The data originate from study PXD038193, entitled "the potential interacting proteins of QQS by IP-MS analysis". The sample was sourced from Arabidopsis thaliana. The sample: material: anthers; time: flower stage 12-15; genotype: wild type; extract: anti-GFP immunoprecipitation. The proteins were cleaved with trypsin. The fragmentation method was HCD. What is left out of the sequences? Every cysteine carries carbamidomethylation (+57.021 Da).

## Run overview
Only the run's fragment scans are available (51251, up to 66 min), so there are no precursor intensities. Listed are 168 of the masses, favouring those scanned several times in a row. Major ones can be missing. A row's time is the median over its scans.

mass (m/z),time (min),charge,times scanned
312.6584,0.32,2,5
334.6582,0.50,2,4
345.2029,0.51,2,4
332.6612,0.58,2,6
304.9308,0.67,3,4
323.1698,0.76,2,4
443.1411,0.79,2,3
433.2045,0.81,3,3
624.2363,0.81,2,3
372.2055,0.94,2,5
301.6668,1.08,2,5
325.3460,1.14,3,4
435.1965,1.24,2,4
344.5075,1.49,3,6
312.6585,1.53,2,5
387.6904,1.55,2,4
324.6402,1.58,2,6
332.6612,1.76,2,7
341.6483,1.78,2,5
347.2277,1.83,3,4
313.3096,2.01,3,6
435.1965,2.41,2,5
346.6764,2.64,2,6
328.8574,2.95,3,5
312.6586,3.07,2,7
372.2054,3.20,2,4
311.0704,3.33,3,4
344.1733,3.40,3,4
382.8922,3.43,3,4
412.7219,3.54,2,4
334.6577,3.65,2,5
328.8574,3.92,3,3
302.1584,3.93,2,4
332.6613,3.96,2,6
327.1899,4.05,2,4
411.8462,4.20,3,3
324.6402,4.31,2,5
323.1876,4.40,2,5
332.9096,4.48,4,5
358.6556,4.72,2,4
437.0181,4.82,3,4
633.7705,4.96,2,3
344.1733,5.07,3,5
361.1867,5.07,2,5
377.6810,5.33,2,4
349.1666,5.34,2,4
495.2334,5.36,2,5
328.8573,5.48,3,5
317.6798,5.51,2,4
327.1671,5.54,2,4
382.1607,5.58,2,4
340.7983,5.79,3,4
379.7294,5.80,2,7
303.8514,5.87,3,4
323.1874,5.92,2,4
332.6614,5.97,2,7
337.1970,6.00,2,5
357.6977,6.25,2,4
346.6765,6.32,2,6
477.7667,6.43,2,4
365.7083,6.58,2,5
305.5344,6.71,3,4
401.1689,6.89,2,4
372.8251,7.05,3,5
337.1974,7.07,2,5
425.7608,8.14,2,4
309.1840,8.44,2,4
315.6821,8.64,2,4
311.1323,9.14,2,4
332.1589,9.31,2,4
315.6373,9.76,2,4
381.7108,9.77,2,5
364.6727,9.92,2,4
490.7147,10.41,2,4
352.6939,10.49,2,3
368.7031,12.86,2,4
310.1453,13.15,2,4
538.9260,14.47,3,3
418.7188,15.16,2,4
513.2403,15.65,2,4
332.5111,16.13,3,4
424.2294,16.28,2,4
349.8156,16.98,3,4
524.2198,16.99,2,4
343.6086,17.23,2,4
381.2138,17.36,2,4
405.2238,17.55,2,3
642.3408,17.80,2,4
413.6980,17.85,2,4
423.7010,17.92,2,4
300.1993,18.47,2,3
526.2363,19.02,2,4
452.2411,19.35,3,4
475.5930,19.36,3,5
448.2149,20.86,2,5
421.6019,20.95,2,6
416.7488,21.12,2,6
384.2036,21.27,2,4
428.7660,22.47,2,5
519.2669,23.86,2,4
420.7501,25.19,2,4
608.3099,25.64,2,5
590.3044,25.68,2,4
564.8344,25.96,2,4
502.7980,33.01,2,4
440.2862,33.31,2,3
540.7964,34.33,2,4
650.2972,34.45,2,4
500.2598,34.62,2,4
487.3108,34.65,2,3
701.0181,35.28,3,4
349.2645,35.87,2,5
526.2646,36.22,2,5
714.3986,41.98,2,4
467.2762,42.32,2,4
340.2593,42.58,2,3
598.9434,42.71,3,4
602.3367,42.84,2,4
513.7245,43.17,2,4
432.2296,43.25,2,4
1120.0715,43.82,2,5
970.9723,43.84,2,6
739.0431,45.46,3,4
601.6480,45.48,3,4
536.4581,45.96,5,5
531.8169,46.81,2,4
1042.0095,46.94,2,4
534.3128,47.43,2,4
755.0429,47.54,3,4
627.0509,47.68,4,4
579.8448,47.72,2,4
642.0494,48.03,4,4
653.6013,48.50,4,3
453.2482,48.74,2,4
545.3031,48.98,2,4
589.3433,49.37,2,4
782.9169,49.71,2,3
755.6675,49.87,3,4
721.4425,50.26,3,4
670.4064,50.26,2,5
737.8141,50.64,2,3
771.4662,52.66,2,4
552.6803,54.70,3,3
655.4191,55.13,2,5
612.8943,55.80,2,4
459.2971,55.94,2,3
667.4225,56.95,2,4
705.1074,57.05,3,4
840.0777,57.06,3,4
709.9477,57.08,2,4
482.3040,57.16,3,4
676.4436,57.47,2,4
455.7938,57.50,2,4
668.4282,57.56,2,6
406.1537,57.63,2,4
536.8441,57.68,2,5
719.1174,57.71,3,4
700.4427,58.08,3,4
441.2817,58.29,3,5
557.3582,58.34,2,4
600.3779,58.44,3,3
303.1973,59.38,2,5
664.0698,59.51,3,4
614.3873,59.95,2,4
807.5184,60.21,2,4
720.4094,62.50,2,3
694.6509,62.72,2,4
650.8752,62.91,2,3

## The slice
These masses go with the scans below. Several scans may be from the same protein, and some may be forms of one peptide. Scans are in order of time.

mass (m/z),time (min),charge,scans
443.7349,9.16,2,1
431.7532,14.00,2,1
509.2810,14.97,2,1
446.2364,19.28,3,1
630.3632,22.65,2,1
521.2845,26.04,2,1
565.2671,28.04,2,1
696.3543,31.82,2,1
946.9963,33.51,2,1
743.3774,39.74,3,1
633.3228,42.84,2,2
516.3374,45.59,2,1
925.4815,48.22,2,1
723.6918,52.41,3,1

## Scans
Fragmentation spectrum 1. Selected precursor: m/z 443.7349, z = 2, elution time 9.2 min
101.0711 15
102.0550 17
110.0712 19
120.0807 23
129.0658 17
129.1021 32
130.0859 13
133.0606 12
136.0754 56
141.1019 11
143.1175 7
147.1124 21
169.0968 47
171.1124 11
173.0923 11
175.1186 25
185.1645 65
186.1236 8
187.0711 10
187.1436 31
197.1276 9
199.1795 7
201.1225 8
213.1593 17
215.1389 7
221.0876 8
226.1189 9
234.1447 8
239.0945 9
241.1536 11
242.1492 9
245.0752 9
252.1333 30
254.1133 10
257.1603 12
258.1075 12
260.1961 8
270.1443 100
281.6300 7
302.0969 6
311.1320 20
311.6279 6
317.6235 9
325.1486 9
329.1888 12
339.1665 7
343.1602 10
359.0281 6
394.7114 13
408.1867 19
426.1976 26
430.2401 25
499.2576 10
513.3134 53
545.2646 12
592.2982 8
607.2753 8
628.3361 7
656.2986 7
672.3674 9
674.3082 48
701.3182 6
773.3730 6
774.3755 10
Annotation: 175.1186 (y1+ +R); 329.1888 (y3+ +PG); 430.2401 (y4+ +T); 545.2646 (y5+ +D); 674.3082 (y6+ +E); 773.3730 (y7+ +V); 213.1593 (b2+ +LV); 656.2986 (y6-H2O+); 185.1645 (a2+); 102.0550 (E immonium)
Top hit: LVEDTPGR 99%
Protein: Vegetative storage protein 1 (VSP1, O49195) (or a close relative)

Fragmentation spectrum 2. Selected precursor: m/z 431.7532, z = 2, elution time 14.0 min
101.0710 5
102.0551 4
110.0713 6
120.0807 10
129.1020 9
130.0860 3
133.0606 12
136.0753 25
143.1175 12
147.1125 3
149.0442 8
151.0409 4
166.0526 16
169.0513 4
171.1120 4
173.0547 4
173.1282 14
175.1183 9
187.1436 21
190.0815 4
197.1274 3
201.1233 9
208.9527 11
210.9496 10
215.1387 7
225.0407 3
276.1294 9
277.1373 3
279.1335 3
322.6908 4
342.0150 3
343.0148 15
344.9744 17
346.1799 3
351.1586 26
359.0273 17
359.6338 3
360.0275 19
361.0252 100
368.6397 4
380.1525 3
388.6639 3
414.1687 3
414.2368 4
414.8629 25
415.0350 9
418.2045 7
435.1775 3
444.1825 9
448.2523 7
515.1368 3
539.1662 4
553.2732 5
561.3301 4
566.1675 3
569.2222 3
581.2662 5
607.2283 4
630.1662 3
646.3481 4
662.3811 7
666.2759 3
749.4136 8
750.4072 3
Annotation: 175.1183 (y1+ +R); 448.2523 (y4+ +VSS); 561.3301 (y5+ +L); 662.3811 (y6+ +T); 201.1233 (b2+ +TV); 322.6908 (y6-H2O++); 173.1282 (a2+)
Top hit: TVTLVSSR 30%; alternatively LSTIVSSR 15%; alternatively LSTLVSSR 15%; alternatively none of these 40%

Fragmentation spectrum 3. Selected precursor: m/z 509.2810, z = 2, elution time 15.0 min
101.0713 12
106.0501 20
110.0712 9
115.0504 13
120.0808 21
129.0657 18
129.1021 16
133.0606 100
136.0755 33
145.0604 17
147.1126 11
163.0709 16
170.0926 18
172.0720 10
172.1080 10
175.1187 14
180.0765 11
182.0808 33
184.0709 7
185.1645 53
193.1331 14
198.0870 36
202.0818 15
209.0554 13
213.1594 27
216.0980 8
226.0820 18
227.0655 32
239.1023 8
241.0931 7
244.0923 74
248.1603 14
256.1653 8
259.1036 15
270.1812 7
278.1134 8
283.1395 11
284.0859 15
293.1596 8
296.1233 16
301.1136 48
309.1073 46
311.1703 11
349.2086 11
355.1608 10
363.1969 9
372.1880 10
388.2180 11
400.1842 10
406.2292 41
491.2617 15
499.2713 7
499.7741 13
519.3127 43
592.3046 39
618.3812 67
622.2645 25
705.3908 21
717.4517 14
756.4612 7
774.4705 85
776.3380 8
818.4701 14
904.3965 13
Annotation: 147.1126 (y1+ +K); 248.1603 (y2+ +T); 349.2086 (y3+ +T); 406.2292 (y4+ +G); 519.3127 (y5+ +L); 618.3812 (y6+ +V); 717.4517 (y7+ +V); 774.4705 (y8+ +G); 244.0923 (b2+ +DQ); 301.1136 (b3+ +G); 400.1842 (b4+ +V); 129.1021 (y1-H2O+); 388.2180 (y4-H2O+); 756.4612 (y8-H2O+); 226.0820 (b2-H2O+); 227.0655 (b2-NH3+); 284.0859 (b3-NH3+); 216.0980 (a2+); 372.1880 (a4+); 256.1653 (int GVV); 270.1812 (int VLG); 101.0713 (Q immonium)
Top hit: DQGVVLGTTK 99%
Protein: Large ribosomal subunit protein eL28y (RPL28C, Q9M0E2)

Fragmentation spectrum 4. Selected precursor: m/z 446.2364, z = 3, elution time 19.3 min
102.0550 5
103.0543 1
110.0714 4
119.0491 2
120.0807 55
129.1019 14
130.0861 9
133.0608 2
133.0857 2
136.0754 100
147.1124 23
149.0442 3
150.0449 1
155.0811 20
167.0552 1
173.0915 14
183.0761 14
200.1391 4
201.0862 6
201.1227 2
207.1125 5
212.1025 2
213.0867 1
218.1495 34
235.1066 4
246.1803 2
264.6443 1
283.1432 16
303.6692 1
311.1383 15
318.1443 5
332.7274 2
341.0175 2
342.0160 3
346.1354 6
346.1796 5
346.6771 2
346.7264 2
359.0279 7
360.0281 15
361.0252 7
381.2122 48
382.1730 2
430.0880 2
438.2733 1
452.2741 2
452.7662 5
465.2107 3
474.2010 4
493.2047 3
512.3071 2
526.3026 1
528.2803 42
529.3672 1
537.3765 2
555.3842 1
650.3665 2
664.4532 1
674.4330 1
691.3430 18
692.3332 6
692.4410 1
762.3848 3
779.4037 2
Annotation: 147.1124 (y1+ +K); 218.1495 (y2+ +A); 381.2122 (y3+ +Y); 528.2803 (y4+ +F); 264.6443 (y4++); 691.3430 (y5+ +Y); 762.3848 (y6+ +A); 201.1227 (b2+ +TV); 129.1019 (y1-H2O+); 130.0861 (y1-NH3+); 200.1391 (y2-H2O+); 173.0915 (int EA-CO); 183.0761 (int EA-H2O); 201.0862 (int EA); 207.1125 (int AY-CO); 235.1066 (int AY); 283.1432 (int YF-CO); 311.1383 (int YF); 382.1730 (int AYF); 474.2010 (int YFY); 102.0550 (E immonium); 120.0807 (F immonium); 136.0754 (Y immonium)
Top hit: TVNKEAYFYAK via the M+3 peak 99%
Protein: Vegetative storage protein 1 (VSP1, O49195)

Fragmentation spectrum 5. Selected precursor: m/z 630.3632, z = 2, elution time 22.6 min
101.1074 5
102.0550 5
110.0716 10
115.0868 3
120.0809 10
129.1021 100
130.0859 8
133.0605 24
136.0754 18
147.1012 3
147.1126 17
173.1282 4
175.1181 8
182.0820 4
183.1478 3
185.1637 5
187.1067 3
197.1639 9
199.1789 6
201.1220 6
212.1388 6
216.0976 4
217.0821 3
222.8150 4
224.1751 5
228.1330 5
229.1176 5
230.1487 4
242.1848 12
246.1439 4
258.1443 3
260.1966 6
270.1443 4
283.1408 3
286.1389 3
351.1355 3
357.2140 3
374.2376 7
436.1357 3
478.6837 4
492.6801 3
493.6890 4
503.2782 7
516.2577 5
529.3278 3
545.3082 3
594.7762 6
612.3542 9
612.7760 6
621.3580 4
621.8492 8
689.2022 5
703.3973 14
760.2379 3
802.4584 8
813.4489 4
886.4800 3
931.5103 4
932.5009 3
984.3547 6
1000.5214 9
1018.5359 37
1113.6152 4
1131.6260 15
Annotation: 147.1126 (y1+ +K); 260.1966 (y2+ +L); 374.2376 (y3+ +N); 503.2782 (y4+ +E); 703.3973 (y6+ +TV); 802.4584 (y7+ +V); 931.5103 (y8+ +E); 1018.5359 (y9+ +S); 1131.6260 (y10+ +L); 242.1848 (b2+ +KL); 886.4800 (b8+); 1000.5214 (b9+ +N); 1113.6152 (b10+ +L); 129.1021 (y1-H2O+); 130.0859 (y1-NH3+); 357.2140 (y3-NH3+); 224.1751 (b2-H2O+); 101.1074 (a1+); 621.3580 (parent-H2O++); 621.8492 (parent-NH3++); 102.0550 (E immonium)
Top hit: KLSEVTVENLK 99%
Protein: Vegetative storage protein 1 (VSP1, O49195)

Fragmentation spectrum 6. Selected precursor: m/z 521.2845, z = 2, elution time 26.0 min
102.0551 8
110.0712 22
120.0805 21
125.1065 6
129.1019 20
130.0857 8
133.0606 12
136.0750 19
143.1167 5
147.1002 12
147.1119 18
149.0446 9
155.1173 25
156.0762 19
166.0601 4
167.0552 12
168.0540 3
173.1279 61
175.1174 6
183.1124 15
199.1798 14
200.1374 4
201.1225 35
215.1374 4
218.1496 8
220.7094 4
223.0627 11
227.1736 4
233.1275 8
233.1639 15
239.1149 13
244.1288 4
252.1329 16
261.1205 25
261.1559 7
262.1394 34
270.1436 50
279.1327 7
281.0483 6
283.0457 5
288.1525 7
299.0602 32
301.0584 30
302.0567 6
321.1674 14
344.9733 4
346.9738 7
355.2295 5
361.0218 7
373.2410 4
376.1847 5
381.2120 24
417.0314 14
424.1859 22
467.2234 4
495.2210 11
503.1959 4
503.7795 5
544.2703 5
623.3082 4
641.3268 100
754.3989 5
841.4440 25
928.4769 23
Annotation: 147.1119 (y1+ +K); 218.1496 (y2+ +A); 381.2120 (y3+ +Y); 544.2703 (y4+ +Y); 641.3268 (y5+ +P); 321.1674 (y5++); 754.3989 (y6+ +I); 841.4440 (y7+ +S); 928.4769 (y8+ +S); 201.1225 (b2+ +LS); 288.1525 (b3+ +S); 129.1019 (y1-H2O+); 130.0857 (y1-NH3+); 200.1374 (y2-H2O+); 183.1124 (b2-H2O+); 270.1436 (b3-H2O+); 173.1279 (a2+); 233.1275 (int PY-CO); 261.1205 (int PY); 424.1859 (int PYY); 495.2210 (int PYYA); 136.0750 (Y immonium)
Top hit: LSSIPYYAK 99%
Protein: Vegetative storage protein 1 (VSP1, O49195) (or a close relative)

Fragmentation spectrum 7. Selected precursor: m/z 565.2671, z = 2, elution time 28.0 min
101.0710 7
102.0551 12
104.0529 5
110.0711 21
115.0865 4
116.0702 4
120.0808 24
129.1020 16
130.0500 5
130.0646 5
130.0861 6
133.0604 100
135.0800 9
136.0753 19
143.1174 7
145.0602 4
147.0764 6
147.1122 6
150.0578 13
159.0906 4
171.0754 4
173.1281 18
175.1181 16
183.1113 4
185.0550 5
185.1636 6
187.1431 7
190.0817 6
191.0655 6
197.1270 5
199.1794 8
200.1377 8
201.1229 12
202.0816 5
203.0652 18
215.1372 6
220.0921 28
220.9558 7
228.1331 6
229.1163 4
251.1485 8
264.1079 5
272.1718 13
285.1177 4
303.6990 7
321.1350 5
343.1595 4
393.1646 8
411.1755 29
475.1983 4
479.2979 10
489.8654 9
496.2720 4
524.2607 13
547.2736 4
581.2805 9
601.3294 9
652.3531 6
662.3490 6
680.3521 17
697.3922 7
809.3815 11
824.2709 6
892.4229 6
Annotation: 133.0604 (y1+ +N); 220.0921 (y2+ +S); 321.1350 (y3+ +T); 411.1755 (b3+ +SWH); 524.2607 (b4+ +L); 581.2805 (b5+ +G); 680.3521 (b6+ +V); 809.3815 (b7+ +E); 202.0816 (y2-H2O+); 203.0652 (y2-NH3+); 393.1646 (b3-H2O+); 892.4229 (b8-H2O+); 652.3531 (a6+); 201.1229 (int VE-CO); 229.1163 (int VE); 251.1485 (int HL); 102.0551 (E immonium); 110.0711 (H immonium); 159.0906 (W immonium)
Top hit: SWHLGVETSN 99%
Protein: Vegetative storage protein 1 (VSP1, O49195) (or a close relative)

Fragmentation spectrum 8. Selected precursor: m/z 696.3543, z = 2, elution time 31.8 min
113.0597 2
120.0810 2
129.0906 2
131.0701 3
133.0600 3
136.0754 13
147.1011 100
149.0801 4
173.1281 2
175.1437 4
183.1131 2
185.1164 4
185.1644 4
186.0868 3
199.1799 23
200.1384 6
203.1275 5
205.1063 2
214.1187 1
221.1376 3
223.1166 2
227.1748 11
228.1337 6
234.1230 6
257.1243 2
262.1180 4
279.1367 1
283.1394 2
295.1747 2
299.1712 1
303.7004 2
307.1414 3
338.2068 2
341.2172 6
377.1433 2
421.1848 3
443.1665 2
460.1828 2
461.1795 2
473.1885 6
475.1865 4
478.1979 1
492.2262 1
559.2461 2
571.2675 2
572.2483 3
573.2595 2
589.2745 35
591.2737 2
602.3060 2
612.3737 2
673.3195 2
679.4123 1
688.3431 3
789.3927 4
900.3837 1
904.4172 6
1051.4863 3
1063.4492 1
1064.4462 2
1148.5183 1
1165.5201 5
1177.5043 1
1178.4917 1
Annotation: 307.1414 (y2+ +CK); 421.1848 (y3+ +N); 492.2262 (y4+ +A); 589.2745 (y5+ +P); 688.3431 (y6+ +V); 789.3927 (y7+ +T); 904.4172 (y8+ +D); 1051.4863 (y9+ +F); 1165.5201 (y10+ +N); 227.1748 (b2+ +II); 341.2172 (b3+ +N); 572.2483 (y5-NH3+); 199.1799 (a2+); 283.1394 (int PAN); 377.1433 (int NFD); 443.1665 (int PANC); 120.0810 (F immonium)
Top hit: IINFDTVPANCK 99%
Protein: Vegetative storage protein 1 (VSP1, O49195)

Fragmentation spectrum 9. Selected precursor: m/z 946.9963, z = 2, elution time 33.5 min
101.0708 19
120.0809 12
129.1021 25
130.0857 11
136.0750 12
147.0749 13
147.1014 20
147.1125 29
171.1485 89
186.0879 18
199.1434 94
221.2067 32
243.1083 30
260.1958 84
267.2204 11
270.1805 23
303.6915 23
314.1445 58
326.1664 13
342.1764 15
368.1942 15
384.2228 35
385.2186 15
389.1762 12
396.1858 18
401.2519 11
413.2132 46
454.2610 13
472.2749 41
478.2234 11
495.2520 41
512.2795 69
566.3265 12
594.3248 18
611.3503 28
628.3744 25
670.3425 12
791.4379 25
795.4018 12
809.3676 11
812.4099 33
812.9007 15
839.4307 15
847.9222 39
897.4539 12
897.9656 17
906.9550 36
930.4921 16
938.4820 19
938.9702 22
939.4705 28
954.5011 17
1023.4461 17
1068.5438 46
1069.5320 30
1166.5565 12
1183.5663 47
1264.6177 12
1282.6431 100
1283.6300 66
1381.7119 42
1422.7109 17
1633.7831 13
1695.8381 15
Annotation: 147.1125 (y1+ +K); 260.1958 (y2+ +L); 472.2749 (y4+ +PD); 628.3744 (y5+ +R); 791.4379 (y6+ +Y); 954.5011 (y7+ +Y); 1068.5438 (y8+ +N); 1183.5663 (y9+ +D); 1282.6431 (y10+ +V); 1381.7119 (y11+ +V); 812.4099 (y13++ +NQ); 847.9222 (y14++ +A); 897.4539 (y15++ +V); 199.1434 (b2+ +VV); 270.1805 (b3+ +A); 384.2228 (b4+ +N); 512.2795 (b5+ +Q); 611.3503 (b6+ +V); 1633.7831 (b14+); 129.1021 (y1-H2O+); 130.0857 (y1-NH3+); 454.2610 (y4-H2O+); 1166.5565 (y9-NH3+); 1264.6177 (y10-H2O+); 495.2520 (b5-NH3+); 594.3248 (b6-NH3+); 171.1485 (a2+); 938.4820 (parent-NH3++); 186.0879 (int AN); 243.1083 (int NQ); 314.1445 (int ANQ); 342.1764 (int NQV); 413.2132 (int VANQ); 101.0708 (Q immonium); 136.0750 (Y immonium)
Top hit: VVANQVVDNYYRPDLK 99%
Protein: Large ribosomal subunit protein eL28y (RPL28C, Q9M0E2)

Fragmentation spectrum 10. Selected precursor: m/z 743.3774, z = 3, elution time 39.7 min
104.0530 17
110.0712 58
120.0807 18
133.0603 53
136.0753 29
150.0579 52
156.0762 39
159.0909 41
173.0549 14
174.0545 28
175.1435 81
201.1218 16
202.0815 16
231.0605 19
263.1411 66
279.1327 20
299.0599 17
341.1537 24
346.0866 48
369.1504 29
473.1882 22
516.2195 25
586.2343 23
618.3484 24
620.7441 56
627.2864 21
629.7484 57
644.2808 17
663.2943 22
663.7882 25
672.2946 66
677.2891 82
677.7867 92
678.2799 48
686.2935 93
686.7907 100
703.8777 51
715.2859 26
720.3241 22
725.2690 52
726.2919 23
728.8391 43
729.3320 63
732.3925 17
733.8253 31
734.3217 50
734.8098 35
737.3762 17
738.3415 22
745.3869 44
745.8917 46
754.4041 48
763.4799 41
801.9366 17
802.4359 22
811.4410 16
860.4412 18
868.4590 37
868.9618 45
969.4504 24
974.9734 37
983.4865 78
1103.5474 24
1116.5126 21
Annotation: no ion series assigned
Top hit: none found

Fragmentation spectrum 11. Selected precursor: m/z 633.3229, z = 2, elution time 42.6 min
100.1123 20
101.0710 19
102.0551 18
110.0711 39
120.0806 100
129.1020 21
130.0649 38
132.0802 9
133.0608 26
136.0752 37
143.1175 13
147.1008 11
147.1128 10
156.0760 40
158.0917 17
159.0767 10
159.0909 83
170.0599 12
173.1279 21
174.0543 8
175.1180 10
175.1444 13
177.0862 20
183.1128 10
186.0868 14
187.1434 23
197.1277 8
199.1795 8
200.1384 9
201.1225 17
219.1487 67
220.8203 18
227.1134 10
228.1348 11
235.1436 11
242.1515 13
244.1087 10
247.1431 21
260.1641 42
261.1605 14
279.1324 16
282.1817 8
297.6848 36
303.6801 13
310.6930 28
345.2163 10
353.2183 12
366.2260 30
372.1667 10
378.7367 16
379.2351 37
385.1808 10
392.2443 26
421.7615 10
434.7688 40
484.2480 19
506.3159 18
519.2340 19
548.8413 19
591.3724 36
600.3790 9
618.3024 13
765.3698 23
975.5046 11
Annotation: 177.0862 (y2+ +AS); 247.1431 (b2+ +FV); 618.3024 (b5+ +YAH); 765.3698 (b6+ +F); 975.5046 (b8+ +PI); 159.0767 (y2-H2O+); 219.1487 (a2+); 372.1667 (int YAH); 519.2340 (int YAHF); 110.0711 (H immonium); 120.0806 (F immonium); 136.0752 (Y immonium)
Top hit: FVYAHFPINAS 60%; alternatively none of these 40%
Protein: Large ribosomal subunit protein uL6z/uL6y (RPL9B, P49209) (or a close relative), if the peptide is right

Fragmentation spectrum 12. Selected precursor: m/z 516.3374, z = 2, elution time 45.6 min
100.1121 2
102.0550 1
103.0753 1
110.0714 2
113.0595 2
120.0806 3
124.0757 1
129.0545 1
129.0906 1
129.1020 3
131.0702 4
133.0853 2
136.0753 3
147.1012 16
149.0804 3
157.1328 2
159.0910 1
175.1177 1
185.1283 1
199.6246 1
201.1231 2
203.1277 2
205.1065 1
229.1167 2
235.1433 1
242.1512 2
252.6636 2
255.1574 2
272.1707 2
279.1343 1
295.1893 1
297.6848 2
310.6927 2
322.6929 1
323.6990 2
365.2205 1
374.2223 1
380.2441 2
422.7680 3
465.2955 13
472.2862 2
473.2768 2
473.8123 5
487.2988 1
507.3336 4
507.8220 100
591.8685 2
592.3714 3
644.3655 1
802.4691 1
Annotation: no ion series assigned
Top hit: no reliable match

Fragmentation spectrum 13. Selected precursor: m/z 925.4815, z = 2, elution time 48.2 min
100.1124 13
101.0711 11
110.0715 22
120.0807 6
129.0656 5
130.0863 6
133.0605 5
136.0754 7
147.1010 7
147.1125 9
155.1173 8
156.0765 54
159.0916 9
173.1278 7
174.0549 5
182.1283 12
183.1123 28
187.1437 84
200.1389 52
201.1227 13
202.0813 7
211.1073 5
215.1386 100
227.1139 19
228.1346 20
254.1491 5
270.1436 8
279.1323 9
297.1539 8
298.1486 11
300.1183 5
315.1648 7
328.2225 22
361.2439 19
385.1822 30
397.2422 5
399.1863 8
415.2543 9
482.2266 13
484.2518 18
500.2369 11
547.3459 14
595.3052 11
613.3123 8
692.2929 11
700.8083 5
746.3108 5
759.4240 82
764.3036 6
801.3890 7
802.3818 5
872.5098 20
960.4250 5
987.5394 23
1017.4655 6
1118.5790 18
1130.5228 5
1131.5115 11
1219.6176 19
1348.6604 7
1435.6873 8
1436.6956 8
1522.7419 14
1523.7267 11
Annotation: 147.1125 (y1+ +K); 361.2439 (y3+ +TI); 547.3459 (y5+ +SV); 759.4240 (y7+ +PD); 872.5098 (y8+ +I); 987.5394 (y9+ +D); 1118.5790 (y10+ +M); 1219.6176 (y11+ +T); 1348.6604 (y12+ +E); 1435.6873 (y13+ +S); 1522.7419 (y14+ +S); 215.1386 (b2+ +TI); 328.2225 (b3+ +L); 415.2543 (b4+ +S); 130.0863 (y1-NH3+); 397.2422 (b4-H2O+); 613.3123 (b6-H2O+); 960.4250 (b9-H2O+); 187.1437 (a2+); 173.1278 (int LS-CO); 183.1123 (int LS-H2O); 201.1227 (int LS); 300.1183 (int PDS); 399.1863 (int PDSV); 500.2369 (int PDSVT); 1436.6956 (y13+ 13C)
Top hit: TILSSETMDIPDSVTIK 99%
Protein: Large ribosomal subunit protein uL6z/uL6y (RPL9B, P49209)

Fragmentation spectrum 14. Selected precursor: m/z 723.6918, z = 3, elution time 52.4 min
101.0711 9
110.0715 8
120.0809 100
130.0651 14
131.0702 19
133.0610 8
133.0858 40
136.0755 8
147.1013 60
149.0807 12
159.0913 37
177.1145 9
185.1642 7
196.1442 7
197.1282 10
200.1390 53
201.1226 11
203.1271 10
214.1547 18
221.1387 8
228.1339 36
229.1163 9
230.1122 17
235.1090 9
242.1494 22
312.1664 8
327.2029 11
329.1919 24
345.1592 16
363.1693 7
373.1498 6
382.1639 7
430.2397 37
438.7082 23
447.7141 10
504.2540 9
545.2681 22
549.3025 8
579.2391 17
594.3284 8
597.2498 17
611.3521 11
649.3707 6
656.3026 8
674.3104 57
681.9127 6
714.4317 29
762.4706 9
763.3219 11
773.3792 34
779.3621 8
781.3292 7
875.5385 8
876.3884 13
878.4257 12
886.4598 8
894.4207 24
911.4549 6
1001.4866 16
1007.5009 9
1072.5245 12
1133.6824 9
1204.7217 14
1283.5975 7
Against scan 1, this peptide measures about 1282.60 Da heavier. Recurring here: scan 1's y3+, y4+, y5+, y6+ and y7+.
Annotation: 329.1919 (y3+ +PGR); 430.2397 (y4+ +T); 545.2681 (y5+ +D); 674.3104 (y6+ +E); 773.3792 (y7+ +V); 886.4598 (y8+ +L); 1001.4866 (y9+ +D); 1072.5245 (y10+ +A); 228.1339 (b2+ +NI); 327.2029 (b3+ +V); 611.3521 (b6+ +GNI); 911.4549 (b9+ +GDQ); 1283.5975 (b12+ +WAD); 312.1664 (y3-NH3+); 656.3026 (y6-H2O+); 594.3284 (b6-NH3+); 200.1390 (a2+); 373.1498 (int WAD); 101.0711 (Q immonium); 159.0913 (W immonium)
Top hit: NIVGNIGDQWADLVEDTPGR 99%
Protein: Vegetative storage protein 1 (VSP1, O49195) (or a close relative)

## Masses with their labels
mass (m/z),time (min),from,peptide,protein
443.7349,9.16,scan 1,LVEDTPGR,VSP1 (or a close relative)
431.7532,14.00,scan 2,TVTLVSSR (only a guess),-
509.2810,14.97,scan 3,DQGVVLGTTK,RPL28C
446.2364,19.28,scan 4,TVNKEAYFYAK via the M+3 peak,VSP1
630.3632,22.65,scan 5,KLSEVTVENLK,VSP1
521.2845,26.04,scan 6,LSSIPYYAK,VSP1 (or a close relative)
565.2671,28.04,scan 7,SWHLGVETSN,VSP1 (or a close relative)
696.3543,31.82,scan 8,IINFDTVPANCK,VSP1
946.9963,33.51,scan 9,VVANQVVDNYYRPDLK,RPL28C
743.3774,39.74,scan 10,unknown,-
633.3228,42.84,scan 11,FVYAHFPINAS (uncertain),"RPL9B (or a close relative), if the peptide is right"
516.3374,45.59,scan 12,unknown,-
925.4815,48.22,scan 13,TILSSETMDIPDSVTIK,RPL9B
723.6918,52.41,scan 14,NIVGNIGDQWADLVEDTPGR,VSP1 (or a close relative)

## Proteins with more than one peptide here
- Scans 1, 4, 5, 6, 7, 8 and 14: 7 peptides of Vegetative storage protein 1 (VSP1, O49195). These scans cover residues 59-80, 99-109, 130-138, 190-200 and 238-257 of its 270 residues. 4 of the peptides could also come from a close relative.
- Scans 3 and 9: 2 peptides of Large ribosomal subunit protein eL28y (RPL28C, Q9M0E2). These scans cover residues 65-74 and 100-115 of its 143 residues.